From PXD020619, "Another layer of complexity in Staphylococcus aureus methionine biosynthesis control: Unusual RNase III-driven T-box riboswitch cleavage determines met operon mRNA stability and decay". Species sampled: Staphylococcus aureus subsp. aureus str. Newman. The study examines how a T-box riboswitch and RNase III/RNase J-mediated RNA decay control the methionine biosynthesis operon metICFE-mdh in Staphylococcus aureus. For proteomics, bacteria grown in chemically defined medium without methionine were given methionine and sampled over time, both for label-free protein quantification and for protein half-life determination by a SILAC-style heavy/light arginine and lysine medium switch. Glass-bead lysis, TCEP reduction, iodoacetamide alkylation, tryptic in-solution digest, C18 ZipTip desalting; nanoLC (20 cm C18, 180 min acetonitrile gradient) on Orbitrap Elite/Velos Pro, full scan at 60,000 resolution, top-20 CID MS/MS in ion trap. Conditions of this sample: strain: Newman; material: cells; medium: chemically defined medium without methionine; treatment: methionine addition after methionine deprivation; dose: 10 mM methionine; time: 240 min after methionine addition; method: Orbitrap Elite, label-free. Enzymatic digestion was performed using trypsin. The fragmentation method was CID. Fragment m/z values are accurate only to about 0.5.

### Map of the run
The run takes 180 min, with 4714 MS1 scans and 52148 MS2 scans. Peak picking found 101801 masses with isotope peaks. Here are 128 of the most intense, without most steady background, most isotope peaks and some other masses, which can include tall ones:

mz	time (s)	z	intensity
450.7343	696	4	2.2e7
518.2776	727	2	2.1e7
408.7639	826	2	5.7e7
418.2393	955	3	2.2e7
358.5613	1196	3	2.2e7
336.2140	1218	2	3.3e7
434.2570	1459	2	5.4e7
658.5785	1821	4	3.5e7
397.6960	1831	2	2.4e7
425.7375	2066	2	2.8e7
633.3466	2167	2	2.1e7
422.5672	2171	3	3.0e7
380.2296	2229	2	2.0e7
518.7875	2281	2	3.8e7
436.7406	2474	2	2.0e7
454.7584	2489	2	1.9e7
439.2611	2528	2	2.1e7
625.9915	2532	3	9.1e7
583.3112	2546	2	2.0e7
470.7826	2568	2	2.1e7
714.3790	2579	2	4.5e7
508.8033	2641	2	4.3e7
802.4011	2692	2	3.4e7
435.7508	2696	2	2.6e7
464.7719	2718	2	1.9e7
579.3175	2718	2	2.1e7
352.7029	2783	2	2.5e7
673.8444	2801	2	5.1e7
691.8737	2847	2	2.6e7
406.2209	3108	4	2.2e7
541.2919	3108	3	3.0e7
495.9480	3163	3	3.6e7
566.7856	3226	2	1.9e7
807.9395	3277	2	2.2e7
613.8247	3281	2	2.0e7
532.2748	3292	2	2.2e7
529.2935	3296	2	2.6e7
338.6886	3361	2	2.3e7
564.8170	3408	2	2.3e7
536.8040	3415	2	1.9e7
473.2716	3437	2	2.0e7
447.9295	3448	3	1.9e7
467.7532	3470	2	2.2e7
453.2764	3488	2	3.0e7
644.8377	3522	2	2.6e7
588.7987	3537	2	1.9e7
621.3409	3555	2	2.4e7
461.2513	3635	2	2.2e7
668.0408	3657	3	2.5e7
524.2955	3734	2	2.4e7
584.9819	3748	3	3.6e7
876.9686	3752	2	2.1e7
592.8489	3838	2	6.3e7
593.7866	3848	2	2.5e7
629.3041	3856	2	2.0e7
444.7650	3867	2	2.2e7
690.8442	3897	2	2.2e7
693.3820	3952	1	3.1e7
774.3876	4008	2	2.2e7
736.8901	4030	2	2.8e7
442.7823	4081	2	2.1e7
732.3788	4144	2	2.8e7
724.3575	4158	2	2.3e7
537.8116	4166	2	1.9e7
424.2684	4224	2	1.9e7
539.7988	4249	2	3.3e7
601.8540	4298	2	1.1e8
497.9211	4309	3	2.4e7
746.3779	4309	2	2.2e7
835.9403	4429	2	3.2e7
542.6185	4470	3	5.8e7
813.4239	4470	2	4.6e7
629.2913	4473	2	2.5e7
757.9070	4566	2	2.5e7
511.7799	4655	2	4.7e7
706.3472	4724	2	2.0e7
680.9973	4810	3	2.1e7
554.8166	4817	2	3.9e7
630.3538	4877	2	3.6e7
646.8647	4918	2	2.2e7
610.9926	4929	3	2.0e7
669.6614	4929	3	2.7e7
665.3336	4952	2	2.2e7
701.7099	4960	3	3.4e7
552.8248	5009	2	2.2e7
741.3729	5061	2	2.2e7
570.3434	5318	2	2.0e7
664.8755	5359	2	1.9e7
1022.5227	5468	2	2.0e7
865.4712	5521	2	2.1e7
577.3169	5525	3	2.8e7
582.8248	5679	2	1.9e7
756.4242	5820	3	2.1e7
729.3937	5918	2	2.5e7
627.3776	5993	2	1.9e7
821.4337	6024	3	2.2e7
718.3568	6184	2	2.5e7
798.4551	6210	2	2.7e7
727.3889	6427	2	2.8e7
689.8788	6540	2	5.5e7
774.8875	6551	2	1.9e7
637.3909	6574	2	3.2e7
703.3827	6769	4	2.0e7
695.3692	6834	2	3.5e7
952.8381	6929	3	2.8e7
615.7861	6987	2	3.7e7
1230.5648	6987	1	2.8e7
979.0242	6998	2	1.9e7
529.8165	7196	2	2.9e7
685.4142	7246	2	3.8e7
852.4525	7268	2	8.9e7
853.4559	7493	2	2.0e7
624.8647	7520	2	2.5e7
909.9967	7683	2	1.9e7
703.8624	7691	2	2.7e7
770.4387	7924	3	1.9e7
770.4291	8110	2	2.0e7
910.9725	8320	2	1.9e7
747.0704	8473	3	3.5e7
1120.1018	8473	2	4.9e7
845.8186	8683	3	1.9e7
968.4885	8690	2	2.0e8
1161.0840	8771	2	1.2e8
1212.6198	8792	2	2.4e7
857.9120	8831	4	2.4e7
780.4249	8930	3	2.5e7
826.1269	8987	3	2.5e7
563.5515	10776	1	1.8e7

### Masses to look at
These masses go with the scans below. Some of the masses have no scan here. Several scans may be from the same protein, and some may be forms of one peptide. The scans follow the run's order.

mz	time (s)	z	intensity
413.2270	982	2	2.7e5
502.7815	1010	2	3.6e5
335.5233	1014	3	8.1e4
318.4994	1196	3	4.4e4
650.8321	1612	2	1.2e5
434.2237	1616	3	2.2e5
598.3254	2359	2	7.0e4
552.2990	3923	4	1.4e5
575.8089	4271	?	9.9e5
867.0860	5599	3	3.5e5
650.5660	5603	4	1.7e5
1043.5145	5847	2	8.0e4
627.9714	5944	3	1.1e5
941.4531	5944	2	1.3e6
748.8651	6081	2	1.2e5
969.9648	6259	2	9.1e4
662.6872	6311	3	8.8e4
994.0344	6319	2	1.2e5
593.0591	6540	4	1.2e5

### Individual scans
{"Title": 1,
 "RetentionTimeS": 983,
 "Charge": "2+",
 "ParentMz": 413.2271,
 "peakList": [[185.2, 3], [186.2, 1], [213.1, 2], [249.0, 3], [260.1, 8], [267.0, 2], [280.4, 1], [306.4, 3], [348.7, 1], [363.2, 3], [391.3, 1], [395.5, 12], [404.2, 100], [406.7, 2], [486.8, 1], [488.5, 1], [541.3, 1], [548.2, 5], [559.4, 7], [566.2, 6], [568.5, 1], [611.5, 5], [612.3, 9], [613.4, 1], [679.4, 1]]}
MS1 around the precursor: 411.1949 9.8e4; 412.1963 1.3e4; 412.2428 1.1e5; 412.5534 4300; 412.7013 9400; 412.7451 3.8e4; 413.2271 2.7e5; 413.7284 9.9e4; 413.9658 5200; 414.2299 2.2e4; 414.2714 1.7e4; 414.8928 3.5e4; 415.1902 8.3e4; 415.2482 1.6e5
What each peak is: 249.0 is b2-H2O, 260.1 is y2, 267.0 is b2, 404.2 is precursor-H2O²⁺, 548.2 is b5-H2O, 559.4 is y5, 566.2 is b5
Peptide: EHGIEIK
Probability: 95%

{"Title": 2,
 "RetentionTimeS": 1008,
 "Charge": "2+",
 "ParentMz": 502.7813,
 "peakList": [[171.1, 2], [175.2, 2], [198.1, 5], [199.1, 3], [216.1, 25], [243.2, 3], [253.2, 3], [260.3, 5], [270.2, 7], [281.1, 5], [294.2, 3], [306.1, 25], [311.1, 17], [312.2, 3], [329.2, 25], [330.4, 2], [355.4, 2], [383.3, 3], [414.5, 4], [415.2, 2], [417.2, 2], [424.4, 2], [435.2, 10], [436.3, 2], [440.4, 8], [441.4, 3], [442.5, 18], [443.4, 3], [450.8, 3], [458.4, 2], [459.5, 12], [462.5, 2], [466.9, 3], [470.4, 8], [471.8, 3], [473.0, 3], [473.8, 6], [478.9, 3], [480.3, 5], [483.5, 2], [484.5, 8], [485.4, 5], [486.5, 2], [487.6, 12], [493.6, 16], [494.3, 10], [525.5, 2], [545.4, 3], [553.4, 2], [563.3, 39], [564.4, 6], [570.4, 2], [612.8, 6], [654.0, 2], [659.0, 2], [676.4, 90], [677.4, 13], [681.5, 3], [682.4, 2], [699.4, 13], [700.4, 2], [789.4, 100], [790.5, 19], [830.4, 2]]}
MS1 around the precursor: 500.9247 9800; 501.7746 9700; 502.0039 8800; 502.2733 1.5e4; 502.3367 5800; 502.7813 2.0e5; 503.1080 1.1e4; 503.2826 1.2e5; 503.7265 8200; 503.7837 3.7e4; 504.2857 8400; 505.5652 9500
What each peak is: 175.2 is y1, 198.1 is b2-H2O, 216.1 is b2, 306.1 is y2, 311.1 is b3-H2O, 329.2 is b3, 424.4 is b4-H2O, 435.2 is y3, 436.3 is y3 isotope, 442.5 is b4, 443.4 is b4 isotope, 459.5 is y7²⁺, 493.6 is precursor-H2O²⁺, 553.4 is b5-NH3, 563.3 is y4, 564.4 is y4 isotope, 676.4 is y5, 677.4 is y5 isotope, 681.5 is b6-H2O, 699.4 is b6, 700.4 is b6 isotope, 789.4 is y6, 790.5 is y6 isotope, 830.4 is b7
Peptide: SKIIQEMR
Probability: 99%

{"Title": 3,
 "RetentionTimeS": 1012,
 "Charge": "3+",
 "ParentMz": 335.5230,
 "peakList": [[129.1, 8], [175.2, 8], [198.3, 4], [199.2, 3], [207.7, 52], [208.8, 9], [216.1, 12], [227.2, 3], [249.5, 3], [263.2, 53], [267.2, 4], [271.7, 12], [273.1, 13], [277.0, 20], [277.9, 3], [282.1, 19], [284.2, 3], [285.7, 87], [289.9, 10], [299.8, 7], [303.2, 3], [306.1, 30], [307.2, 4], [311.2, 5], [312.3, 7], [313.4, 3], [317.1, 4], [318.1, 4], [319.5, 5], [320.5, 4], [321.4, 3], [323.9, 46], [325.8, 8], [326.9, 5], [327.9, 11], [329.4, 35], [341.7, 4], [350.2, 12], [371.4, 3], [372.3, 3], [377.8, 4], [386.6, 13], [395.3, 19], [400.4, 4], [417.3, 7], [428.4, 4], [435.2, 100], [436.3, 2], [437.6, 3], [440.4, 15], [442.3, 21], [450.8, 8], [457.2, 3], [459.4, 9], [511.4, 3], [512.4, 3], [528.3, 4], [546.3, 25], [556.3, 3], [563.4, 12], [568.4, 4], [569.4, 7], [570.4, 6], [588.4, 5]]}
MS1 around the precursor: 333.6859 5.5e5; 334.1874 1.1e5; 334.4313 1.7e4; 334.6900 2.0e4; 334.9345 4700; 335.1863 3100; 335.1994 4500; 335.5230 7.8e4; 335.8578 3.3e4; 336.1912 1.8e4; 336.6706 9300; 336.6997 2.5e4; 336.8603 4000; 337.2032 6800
Same neutral mass as scan 2, in a different charge state and at about the same time. The peaks in common include scan 2's b2, b4, y1, y2, y3, y4 and y7²⁺.
What each peak is: 175.2 is y1, 216.1 is b2, 277.0 is b5-H2O²⁺, 282.1 is y4²⁺, 285.7 is b5²⁺, 306.1 is y2, 350.2 is b6²⁺, 395.3 is y6²⁺, 435.2 is y3, 436.3 is y3 isotope, 442.3 is b4, 459.4 is y7²⁺, 563.4 is y4
Peptide: SKIIQEMR
Probability: 99%

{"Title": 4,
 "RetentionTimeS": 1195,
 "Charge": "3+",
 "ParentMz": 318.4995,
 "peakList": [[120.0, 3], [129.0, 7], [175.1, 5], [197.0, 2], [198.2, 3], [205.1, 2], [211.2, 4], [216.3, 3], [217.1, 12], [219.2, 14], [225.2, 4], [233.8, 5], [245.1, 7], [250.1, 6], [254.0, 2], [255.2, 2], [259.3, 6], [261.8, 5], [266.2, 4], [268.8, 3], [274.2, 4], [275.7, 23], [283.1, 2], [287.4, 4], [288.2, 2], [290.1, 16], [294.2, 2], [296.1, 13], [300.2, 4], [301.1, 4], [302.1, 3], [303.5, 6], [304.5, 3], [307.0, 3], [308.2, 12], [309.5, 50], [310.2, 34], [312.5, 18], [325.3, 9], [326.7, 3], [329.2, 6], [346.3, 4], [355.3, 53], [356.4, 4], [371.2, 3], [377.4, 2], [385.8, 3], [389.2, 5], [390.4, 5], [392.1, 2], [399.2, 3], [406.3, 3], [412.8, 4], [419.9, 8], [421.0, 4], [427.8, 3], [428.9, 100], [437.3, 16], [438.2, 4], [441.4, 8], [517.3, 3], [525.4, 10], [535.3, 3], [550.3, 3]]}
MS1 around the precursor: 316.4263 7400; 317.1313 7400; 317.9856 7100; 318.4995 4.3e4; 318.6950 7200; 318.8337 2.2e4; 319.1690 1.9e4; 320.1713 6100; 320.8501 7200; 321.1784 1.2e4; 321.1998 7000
What each peak is: 120.0 is F immonium, 175.1 is y1, 217.1 is a2, 219.2 is y3²⁺, 245.1 is b2, 290.1 is y2, 312.5 is precursor-H2O³⁺, 355.3 is y6²⁺, 389.2 is b4, 428.9 is y7²⁺, 437.3 is y3, 438.2 is y3 isotope, 517.3 is b5
Peptide: PFGSKFDR
Probability: 99%

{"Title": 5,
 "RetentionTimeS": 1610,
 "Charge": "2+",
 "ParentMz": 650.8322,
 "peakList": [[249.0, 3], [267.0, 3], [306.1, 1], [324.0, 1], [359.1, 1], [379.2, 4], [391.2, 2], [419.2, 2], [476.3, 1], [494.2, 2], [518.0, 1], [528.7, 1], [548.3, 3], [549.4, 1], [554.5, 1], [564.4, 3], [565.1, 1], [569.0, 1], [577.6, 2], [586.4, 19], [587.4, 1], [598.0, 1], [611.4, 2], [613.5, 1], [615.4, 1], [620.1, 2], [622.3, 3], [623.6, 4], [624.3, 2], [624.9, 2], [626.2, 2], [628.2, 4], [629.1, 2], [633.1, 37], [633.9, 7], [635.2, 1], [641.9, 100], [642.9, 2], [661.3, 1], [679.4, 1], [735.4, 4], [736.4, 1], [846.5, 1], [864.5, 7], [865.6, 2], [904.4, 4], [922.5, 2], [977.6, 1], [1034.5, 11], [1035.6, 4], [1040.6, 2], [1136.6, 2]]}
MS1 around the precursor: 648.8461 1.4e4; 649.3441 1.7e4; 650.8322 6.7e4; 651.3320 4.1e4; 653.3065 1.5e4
Compared with scan 1, the neutral mass is about 475.21 Da heavier. The peaks in common include that scan's b2. Moved by the same mass: that scan's y2 to 735.4 (y6 here), y5 to 1034.5 (y9 here).
What each peak is: 249.0 is b2-H2O, 267.0 is b2, 379.2 is y3, 494.2 is y4, 548.3 is b5-H2O, 549.4 is b5-H2O isotope, 586.4 is y10²⁺, 622.3 is y5, 641.9 is precursor-H2O²⁺, 735.4 is y6, 736.4 is y6 isotope, 864.5 is y7, 865.6 is y7 isotope, 904.4 is b8-H2O, 922.5 is b8, 1034.5 is y9, 1035.6 is y9 isotope
Peptide: EHGIEIKDTMK
Probability: 99%

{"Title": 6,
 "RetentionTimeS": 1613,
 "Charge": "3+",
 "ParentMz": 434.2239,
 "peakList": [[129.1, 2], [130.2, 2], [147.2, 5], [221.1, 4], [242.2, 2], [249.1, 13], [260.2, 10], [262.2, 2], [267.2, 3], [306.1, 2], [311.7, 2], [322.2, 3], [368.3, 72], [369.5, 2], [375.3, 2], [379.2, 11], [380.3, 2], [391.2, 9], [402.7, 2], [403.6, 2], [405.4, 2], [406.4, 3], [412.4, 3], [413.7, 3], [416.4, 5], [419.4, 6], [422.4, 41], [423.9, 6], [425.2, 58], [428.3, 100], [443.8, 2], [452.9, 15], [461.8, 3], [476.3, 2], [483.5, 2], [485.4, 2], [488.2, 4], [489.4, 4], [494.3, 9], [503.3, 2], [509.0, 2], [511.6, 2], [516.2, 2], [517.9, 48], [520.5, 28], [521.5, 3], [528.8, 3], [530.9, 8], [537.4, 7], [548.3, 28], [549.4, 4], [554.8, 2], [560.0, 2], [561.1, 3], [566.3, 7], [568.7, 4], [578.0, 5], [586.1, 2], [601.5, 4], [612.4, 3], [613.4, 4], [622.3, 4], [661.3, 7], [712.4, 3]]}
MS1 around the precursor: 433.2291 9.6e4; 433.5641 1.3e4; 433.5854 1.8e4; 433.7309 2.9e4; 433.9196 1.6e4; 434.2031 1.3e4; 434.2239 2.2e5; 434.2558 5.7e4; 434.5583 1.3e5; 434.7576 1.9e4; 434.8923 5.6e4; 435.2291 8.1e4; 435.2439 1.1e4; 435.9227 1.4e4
Same neutral mass as scan 5, in a different charge state and at about the same time. The peaks in common include scan 5's b2, y3, y4 and y5.
What each peak is: 147.2 is y1, 249.1 is b2-H2O, 260.2 is y2-H2O, 267.2 is b2, 311.7 is y5²⁺, 368.3 is y6²⁺, 379.2 is y3, 380.3 is y3 isotope, 391.2 is y10³⁺, 428.3 is precursor-H2O³⁺, 452.9 is b8-H2O²⁺, 461.8 is b8²⁺, 476.3 is y4-H2O, 494.3 is y4, 517.9 is y9²⁺, 548.3 is b5-H2O, 549.4 is b5-H2O isotope, 566.3 is b5, 622.3 is y5
Peptide: EHGIEIKDTMK
Probability: 99%

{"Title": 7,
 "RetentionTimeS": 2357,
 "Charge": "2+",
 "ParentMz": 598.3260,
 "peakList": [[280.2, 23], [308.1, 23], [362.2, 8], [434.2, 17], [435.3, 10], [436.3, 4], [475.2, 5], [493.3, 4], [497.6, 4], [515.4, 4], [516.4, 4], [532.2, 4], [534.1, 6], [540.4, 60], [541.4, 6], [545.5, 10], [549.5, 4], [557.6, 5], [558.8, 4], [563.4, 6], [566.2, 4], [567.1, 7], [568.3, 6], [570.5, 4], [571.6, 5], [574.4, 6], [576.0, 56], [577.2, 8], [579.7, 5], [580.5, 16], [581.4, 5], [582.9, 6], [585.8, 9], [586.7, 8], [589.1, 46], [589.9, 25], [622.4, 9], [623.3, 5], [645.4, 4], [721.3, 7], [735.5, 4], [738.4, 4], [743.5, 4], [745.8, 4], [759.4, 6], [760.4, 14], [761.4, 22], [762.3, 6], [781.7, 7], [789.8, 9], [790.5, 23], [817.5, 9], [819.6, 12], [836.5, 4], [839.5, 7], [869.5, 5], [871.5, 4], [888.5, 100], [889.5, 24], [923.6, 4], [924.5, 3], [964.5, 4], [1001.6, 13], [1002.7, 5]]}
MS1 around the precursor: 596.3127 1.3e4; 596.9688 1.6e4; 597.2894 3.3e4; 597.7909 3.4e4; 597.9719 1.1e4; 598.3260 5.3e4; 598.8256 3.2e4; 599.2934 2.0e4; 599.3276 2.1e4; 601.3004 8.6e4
What each peak is: 280.2 is a2, 308.1 is b2, 362.2 is y4, 493.3 is b4, 574.4 is y6, 589.1 is precursor-H2O²⁺, 622.4 is b5, 721.3 is b6, 817.5 is y8, 871.5 is y9-NH3, 888.5 is y9, 889.5 is y9 isotope, 1001.6 is y10, 1002.7 is y10 isotope
Peptide: H(cam)IANEVLGSAK
Probability: 50%
Could also be: (cam)-HIANEVLGSAK (prob. 40%)
The fragments leave the site open.

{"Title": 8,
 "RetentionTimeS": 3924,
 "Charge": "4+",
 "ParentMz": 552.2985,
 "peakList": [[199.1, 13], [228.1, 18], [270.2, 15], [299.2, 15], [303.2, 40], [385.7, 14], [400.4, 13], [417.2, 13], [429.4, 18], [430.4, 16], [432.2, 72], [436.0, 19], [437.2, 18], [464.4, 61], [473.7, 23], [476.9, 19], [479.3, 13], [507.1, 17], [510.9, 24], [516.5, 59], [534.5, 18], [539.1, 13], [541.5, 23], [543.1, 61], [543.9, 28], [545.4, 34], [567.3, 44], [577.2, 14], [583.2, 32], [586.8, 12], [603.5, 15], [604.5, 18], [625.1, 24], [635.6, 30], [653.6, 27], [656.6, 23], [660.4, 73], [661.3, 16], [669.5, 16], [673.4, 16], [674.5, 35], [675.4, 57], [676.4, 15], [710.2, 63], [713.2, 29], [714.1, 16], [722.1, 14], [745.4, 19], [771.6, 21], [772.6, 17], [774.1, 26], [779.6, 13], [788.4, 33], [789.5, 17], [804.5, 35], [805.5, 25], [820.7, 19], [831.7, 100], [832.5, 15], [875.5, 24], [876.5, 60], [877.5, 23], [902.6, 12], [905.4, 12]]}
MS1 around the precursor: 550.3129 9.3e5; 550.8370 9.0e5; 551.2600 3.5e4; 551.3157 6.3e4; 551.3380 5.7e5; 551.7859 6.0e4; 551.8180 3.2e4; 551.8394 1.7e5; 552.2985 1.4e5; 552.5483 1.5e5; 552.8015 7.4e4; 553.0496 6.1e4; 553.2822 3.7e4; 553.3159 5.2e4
What each peak is: 303.2 is y2, 432.2 is y3, 516.5 is b13³⁺, 545.4 is y4, 567.3 is b5, 577.2 is y9²⁺, 625.1 is b10²⁺, 653.6 is b11²⁺, 660.4 is y5, 661.3 is y5 isotope, 710.2 is b12²⁺, 774.1 is b13²⁺, 788.4 is y6, 789.5 is y6 isotope, 820.7 is y13²⁺, 831.7 is b14²⁺
Peptide: SLRPLPDKFH(cam)GLQDIEQR
Probability: 50%
Could also be: SLRPLPDK(cam)FHGLQDIEQR (prob. 20%)
The fragments leave the site open.

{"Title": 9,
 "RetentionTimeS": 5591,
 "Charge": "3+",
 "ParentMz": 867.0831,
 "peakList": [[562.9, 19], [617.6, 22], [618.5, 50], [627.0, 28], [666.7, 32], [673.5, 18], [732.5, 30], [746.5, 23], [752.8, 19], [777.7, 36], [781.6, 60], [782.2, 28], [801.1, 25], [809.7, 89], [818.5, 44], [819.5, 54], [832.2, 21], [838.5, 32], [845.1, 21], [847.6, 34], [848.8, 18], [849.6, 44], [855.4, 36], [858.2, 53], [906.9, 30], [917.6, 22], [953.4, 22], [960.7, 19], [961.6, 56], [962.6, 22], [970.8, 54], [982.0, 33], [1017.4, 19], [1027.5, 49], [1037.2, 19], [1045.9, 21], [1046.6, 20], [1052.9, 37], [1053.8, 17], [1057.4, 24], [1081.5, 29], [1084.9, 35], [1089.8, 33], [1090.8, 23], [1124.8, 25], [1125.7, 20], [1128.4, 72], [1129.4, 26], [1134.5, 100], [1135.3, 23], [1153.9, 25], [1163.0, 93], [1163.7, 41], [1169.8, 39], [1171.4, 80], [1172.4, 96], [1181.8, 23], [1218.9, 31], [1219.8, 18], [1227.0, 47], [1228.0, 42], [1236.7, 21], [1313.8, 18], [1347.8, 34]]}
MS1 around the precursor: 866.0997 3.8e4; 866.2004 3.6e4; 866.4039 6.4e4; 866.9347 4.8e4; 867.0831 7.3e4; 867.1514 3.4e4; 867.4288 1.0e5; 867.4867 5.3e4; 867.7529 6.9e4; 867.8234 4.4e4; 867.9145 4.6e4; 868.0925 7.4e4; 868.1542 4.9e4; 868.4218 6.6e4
What each peak is: 562.9 is y9²⁺, 617.6 is y5, 627.0 is y10²⁺, 746.5 is y6, 777.7 is y12²⁺, 781.6 is y19³⁺, 838.5 is y21³⁺, 906.9 is y14²⁺, 917.6 is b9, 961.6 is y8, 962.6 is y8 isotope, 970.8 is y15²⁺, 1027.5 is y16²⁺, 1046.6 is b10, 1084.9 is y17²⁺, 1124.8 is y9, 1125.7 is y9 isotope, 1128.4 is y18²⁺, 1171.4 is y19²⁺, 1227.0 is b21²⁺
Peptide: SGLSSDLKEEWDQYSKEELVEK
Probability: 99%

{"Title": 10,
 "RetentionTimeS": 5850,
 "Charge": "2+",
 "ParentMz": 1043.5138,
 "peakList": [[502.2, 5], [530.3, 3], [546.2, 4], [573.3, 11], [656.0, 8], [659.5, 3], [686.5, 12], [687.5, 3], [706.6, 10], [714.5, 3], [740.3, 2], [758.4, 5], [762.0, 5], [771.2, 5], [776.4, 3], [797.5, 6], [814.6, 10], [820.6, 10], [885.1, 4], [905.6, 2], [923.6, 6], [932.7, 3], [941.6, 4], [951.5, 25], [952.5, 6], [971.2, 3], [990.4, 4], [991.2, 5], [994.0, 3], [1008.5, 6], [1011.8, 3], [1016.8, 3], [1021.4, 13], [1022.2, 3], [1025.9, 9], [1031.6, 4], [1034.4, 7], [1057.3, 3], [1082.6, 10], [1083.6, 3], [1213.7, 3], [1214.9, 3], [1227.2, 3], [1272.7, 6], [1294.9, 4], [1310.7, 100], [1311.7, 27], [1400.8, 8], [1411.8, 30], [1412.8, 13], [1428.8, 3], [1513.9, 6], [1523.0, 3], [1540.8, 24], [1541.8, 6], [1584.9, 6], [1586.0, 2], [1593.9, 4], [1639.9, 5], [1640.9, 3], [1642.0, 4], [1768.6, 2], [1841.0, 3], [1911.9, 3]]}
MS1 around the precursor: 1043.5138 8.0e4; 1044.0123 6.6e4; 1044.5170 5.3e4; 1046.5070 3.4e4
What each peak is: 502.2 is y6, 546.2 is b5, 573.3 is y7, 656.0 is y13²⁺, 686.5 is y8, 687.5 is y8 isotope, 706.6 is y14²⁺, 758.4 is b7-H2O, 771.2 is y15²⁺, 776.4 is b7, 797.5 is y9-NH3, 814.6 is y9, 820.6 is y16²⁺, 885.1 is y17²⁺, 941.6 is y18²⁺, 951.5 is y10, 952.5 is y10 isotope, 1082.6 is y11, 1083.6 is y11 isotope, 1213.7 is y12, 1214.9 is y12 isotope, 1272.7 is b11, 1310.7 is y13, 1311.7 is y13 isotope, 1400.8 is b12, 1411.8 is y14, 1412.8 is y14 isotope, 1513.9 is b13, 1540.8 is y15, 1541.8 is y15 isotope, 1584.9 is b14, 1586.0 is b14 isotope, 1639.9 is y16, 1640.9 is y16 isotope, 1642.0 is b15, 1841.0 is b18, 1911.9 is b19
Peptide: GFLEVETPMMHQIAGGAAAR
Probability: 99%

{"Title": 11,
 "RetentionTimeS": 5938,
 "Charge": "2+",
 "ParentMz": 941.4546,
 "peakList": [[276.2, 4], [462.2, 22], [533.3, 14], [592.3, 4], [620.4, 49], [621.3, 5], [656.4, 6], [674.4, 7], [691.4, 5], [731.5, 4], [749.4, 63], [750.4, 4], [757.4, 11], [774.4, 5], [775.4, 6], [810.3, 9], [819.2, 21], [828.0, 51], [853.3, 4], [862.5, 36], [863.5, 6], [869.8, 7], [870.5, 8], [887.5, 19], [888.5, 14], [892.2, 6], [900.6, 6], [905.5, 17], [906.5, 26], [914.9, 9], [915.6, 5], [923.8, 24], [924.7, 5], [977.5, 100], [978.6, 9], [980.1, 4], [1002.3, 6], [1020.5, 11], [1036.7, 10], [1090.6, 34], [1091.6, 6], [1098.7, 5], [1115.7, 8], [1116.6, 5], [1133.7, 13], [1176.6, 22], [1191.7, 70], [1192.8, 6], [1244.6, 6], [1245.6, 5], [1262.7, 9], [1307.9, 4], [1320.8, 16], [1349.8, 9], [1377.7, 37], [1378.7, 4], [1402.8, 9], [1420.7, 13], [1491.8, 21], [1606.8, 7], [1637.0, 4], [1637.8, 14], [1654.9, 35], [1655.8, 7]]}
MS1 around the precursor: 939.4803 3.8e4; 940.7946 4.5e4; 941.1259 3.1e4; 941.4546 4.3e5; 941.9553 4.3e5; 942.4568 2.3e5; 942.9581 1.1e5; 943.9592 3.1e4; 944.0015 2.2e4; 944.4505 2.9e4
What each peak is: 276.2 is y2, 462.2 is y3, 533.3 is y4, 620.4 is y5, 621.3 is y5 isotope, 674.4 is b6-NH3, 691.4 is b6, 731.5 is y6-H2O, 749.4 is y6, 750.4 is y6 isotope, 774.4 is b7-H2O, 775.4 is b7-NH3, 819.2 is y14-H2O²⁺, 828.0 is y14²⁺, 862.5 is y7, 863.5 is y7 isotope, 887.5 is b8-H2O, 888.5 is b8-H2O isotope, 892.2 is y15²⁺, 905.5 is b8, 977.5 is y8, 978.6 is y8 isotope, 1020.5 is b9, 1090.6 is y9, 1091.6 is y9 isotope, 1115.7 is b10-H2O, 1133.7 is b10, 1191.7 is y10, 1192.8 is y10 isotope, 1244.6 is b11-H2O, 1262.7 is b11, 1320.8 is y11, 1349.8 is b12, 1377.7 is y12, 1378.7 is y12 isotope, 1402.8 is b13-H2O, 1420.7 is b13, 1491.8 is y13, 1606.8 is b14, 1637.8 is y14-NH3, 1654.9 is y14, 1655.8 is y14 isotope
Peptide: VQYNGETIDLESAWTR
Probability: 99%

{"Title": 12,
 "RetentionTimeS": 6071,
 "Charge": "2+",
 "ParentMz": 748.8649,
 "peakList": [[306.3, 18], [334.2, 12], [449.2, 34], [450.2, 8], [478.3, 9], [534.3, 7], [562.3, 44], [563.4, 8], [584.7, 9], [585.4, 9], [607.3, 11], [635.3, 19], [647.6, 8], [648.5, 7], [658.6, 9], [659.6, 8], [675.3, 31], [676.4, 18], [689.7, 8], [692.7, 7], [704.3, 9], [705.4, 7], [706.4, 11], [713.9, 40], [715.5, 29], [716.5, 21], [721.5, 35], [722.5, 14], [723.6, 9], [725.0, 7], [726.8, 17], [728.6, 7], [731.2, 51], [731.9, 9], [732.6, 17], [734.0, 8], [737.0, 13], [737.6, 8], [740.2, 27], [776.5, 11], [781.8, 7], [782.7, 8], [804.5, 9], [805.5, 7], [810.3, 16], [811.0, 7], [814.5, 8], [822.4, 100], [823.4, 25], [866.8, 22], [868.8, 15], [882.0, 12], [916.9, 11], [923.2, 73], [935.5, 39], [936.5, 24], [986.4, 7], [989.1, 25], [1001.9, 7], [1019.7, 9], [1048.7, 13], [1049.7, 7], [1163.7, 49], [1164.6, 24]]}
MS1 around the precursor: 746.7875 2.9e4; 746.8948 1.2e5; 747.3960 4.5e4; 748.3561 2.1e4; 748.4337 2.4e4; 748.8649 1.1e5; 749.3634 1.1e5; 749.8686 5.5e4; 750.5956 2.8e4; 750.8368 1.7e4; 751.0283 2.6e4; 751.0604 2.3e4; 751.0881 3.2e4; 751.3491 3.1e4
What each peak is: 306.3 is a2, 334.2 is b2, 449.2 is b3, 450.2 is b3 isotope, 478.3 is y4, 534.3 is a4, 562.3 is b4, 563.4 is b4 isotope, 607.3 is y5, 647.6 is a5, 675.3 is b5, 676.4 is b5 isotope, 704.3 is y6-NH3, 721.5 is y6, 722.5 is y6 isotope, 740.2 is precursor-H2O²⁺, 776.5 is b6, 822.4 is y7, 823.4 is y7 isotope, 935.5 is y8, 936.5 is y8 isotope, 1019.7 is b8, 1048.7 is y9, 1049.7 is y9 isotope, 1163.7 is y10, 1164.6 is y10 isotope
Peptide: (cam)-YLDLITNEDSTR
Probability: 70%

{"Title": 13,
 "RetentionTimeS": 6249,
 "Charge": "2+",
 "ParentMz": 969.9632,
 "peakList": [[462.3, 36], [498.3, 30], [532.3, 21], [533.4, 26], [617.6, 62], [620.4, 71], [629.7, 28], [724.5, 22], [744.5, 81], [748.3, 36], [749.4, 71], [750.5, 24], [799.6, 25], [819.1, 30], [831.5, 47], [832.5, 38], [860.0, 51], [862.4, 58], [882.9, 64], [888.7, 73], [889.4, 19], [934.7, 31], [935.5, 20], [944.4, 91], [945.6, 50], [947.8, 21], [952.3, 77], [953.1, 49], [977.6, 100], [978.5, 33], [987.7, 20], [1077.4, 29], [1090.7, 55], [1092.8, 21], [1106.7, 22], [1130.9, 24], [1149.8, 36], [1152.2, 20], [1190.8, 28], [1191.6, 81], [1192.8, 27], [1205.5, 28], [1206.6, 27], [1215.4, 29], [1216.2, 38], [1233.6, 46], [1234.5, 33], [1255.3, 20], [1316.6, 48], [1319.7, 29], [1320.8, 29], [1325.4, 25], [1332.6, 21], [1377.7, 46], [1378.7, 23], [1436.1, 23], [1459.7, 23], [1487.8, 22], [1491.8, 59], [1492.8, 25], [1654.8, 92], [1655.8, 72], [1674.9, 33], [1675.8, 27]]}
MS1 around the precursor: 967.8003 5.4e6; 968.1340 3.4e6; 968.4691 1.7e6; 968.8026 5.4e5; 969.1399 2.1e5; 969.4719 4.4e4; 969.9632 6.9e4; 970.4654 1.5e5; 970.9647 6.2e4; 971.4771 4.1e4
Compared with scan 11, the neutral mass is about 57.02 Da heavier. Shared peaks include that scan's y6, y7, y8, y9, y10, y12, y13 and y14. Moved by the same mass: that scan's b6 to 748.3, b9 to 1077.4, b11 to 1319.7.
What each peak is: 462.3 is y3, 533.4 is y4, 620.4 is y5, 748.3 is b6, 749.4 is y6, 750.5 is y6 isotope, 862.4 is y7, 977.6 is y8, 978.5 is y8 isotope, 1077.4 is b9, 1090.7 is y9, 1191.6 is y10, 1192.8 is y10 isotope, 1319.7 is b11, 1377.7 is y12, 1378.7 is y12 isotope, 1459.7 is b13-H2O, 1491.8 is y13, 1492.8 is y13 isotope, 1654.8 is y14, 1655.8 is y14 isotope
Peptide: (cam)-VQYNGETIDLESAWTR
Probability: 65%

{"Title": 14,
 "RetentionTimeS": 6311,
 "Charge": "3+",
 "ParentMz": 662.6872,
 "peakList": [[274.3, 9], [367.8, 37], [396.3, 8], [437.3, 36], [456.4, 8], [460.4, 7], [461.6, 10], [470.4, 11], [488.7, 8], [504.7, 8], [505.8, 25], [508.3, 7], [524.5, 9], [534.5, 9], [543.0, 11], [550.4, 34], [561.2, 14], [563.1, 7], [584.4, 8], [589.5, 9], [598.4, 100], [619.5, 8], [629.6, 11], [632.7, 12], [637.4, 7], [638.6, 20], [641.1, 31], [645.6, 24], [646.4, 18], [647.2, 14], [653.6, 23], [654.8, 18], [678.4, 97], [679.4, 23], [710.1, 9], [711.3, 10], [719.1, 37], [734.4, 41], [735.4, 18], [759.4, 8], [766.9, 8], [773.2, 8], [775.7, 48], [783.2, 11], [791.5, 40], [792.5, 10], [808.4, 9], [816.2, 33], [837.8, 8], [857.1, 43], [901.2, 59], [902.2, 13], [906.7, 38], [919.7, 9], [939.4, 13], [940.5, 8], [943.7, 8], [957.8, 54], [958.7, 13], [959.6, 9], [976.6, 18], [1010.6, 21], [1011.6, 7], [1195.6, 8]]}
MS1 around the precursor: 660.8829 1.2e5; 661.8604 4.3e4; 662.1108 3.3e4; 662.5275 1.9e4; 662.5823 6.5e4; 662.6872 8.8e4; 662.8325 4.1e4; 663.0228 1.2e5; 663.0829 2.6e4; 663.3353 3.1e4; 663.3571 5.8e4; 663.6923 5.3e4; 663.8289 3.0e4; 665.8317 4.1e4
What each peak is: 274.3 is y2, 396.3 is y6²⁺, 437.3 is y3, 460.4 is y7²⁺, 470.4 is b9²⁺, 505.8 is b10²⁺, 524.5 is y9²⁺, 534.5 is b11²⁺, 550.4 is y4, 589.5 is b12-H2O²⁺, 598.4 is b12²⁺, 629.6 is y11-H2O²⁺, 638.6 is y11²⁺, 654.8 is b13²⁺, 678.4 is y5, 679.4 is y5 isotope, 710.1 is b14-H2O²⁺, 711.3 is b7, 719.1 is b14²⁺, 775.7 is b15²⁺, 791.5 is y6, 792.5 is y6 isotope, 808.4 is b8-H2O, 857.1 is b16²⁺, 906.7 is b17²⁺, 919.7 is y7, 939.4 is b9, 940.5 is b9 isotope, 957.8 is y17²⁺, 976.6 is y8, 1010.6 is b10, 1011.6 is b10 isotope, 1195.6 is b12
Peptide: AGFAHVQDLAGQIQIYVR
Probability: 99%

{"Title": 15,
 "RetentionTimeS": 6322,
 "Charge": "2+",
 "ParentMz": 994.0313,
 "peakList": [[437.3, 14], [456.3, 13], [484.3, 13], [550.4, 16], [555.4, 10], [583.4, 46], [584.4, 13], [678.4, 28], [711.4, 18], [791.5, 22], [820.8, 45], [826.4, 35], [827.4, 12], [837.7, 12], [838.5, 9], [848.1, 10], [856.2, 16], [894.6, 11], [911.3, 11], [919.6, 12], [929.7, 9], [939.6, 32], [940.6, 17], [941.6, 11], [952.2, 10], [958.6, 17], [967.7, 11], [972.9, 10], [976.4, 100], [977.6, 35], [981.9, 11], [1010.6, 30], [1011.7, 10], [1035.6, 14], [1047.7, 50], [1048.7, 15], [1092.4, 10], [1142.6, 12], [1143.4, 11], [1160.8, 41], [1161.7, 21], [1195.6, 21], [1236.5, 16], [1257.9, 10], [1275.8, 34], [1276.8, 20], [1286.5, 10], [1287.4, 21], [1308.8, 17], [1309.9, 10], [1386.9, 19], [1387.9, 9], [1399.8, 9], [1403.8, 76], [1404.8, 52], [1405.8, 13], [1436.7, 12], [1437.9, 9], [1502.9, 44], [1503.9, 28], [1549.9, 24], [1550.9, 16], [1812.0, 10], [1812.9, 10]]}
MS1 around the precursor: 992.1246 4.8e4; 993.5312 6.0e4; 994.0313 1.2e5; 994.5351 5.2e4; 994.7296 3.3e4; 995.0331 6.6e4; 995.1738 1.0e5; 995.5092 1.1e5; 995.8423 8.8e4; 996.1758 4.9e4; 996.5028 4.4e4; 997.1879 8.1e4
What each peak is: 437.3 is y3, 456.3 is a5, 484.3 is b5, 550.4 is y4, 555.4 is a6, 583.4 is b6, 584.4 is b6 isotope, 678.4 is y5, 711.4 is b7, 791.5 is y6, 820.8 is y14²⁺, 826.4 is b8, 827.4 is b8 isotope, 856.2 is y15²⁺, 919.6 is y7, 929.7 is y16²⁺, 939.6 is b9, 940.6 is b9 isotope, 958.6 is y8-H2O, 976.4 is y8, 977.6 is y8 isotope, 1010.6 is b10, 1011.7 is b10 isotope, 1047.7 is y9, 1048.7 is y9 isotope, 1160.8 is y10, 1161.7 is y10 isotope, 1195.6 is b12, 1275.8 is y11, 1276.8 is y11 isotope, 1308.8 is b13, 1309.9 is b13 isotope, 1403.8 is y12, 1404.8 is y12 isotope, 1436.7 is b14, 1437.9 is b14 isotope, 1502.9 is y13, 1503.9 is y13 isotope, 1549.9 is b15, 1550.9 is b15 isotope, 1812.0 is b17, 1812.9 is b17 isotope
Peptide: AGFAHVQDLAGQIQIYVR with an M+1 precursor
Probability: 99%

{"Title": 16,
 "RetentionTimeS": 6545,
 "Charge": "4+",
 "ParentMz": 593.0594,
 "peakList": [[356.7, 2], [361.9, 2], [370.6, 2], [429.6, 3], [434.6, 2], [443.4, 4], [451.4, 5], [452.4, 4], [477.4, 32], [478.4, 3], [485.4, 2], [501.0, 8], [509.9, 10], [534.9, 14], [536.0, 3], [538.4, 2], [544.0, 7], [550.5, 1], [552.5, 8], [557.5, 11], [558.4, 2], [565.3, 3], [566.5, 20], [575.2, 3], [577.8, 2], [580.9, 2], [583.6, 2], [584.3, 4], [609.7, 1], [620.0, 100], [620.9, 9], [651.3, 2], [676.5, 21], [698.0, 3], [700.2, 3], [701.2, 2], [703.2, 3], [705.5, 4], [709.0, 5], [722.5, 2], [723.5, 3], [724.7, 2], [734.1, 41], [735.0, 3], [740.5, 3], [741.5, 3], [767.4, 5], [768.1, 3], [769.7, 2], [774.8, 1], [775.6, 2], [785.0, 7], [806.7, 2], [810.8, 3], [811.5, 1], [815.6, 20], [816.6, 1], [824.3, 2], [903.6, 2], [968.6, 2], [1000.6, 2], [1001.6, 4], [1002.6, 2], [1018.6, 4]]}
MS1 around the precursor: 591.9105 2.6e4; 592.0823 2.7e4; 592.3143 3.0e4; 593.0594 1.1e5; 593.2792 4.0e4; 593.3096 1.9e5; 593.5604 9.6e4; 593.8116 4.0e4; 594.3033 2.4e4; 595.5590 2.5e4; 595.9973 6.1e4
What each peak is: 477.4 is y8²⁺, 501.0 is b8-H2O²⁺, 509.9 is b8²⁺, 534.9 is y9²⁺, 557.5 is b9-H2O²⁺, 565.3 is y4, 566.5 is b9²⁺, 620.0 is y11²⁺, 676.5 is y12²⁺, 709.0 is b12²⁺, 722.5 is b6-H2O, 723.5 is b6-NH3, 734.1 is y13²⁺, 740.5 is b6, 815.6 is y14²⁺, 1018.6 is b8
Peptide: QKLQELYDLGIDPFGSKFDR
Probability: 99%

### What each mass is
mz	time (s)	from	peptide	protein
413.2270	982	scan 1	EHGIEIK	lysS
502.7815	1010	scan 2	SKIIQEMR	lysS
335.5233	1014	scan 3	SKIIQEMR	lysS
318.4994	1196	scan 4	PFGSKFDR	lysS
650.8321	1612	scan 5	EHGIEIKDTMK	lysS
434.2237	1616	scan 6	EHGIEIKDTMK	lysS
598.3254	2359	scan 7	H(cam)IANEVLGSAK (site uncertain)	lysS
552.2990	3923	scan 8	SLRPLPDKFH(cam)GLQDIEQR (uncertain)	lysS, if the peptide is right
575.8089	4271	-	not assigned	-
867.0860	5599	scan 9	SGLSSDLKEEWDQYSKEELVEK	lysS
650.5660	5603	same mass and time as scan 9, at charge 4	SGLSSDLKEEWDQYSKEELVEK	lysS
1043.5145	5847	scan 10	GFLEVETPMMHQIAGGAAAR	lysS
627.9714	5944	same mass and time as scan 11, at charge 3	VQYNGETIDLESAWTR	lysS
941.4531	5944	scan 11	VQYNGETIDLESAWTR	lysS
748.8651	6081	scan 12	(cam)-YLDLITNEDSTR (uncertain)	lysS, if the peptide is right
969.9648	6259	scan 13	(cam)-VQYNGETIDLESAWTR (uncertain)	lysS, if the peptide is right
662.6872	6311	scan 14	AGFAHVQDLAGQIQIYVR	lysS
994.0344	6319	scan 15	AGFAHVQDLAGQIQIYVR with an M+1 precursor	lysS
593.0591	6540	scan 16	QKLQELYDLGIDPFGSKFDR	lysS

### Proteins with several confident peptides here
- Scans 1, 2, 3, 4, 5, 6, 7, 9, 10, 11, 14, 15 and 16: 10 peptides of Lysine--tRNA ligase (lysS, P67609). These scans cover residues 14-55, 76-93, 180-187, 194-213, 292-318 and 348-358 of its 495 residues. Scans 8, 12 and 13 may belong here too.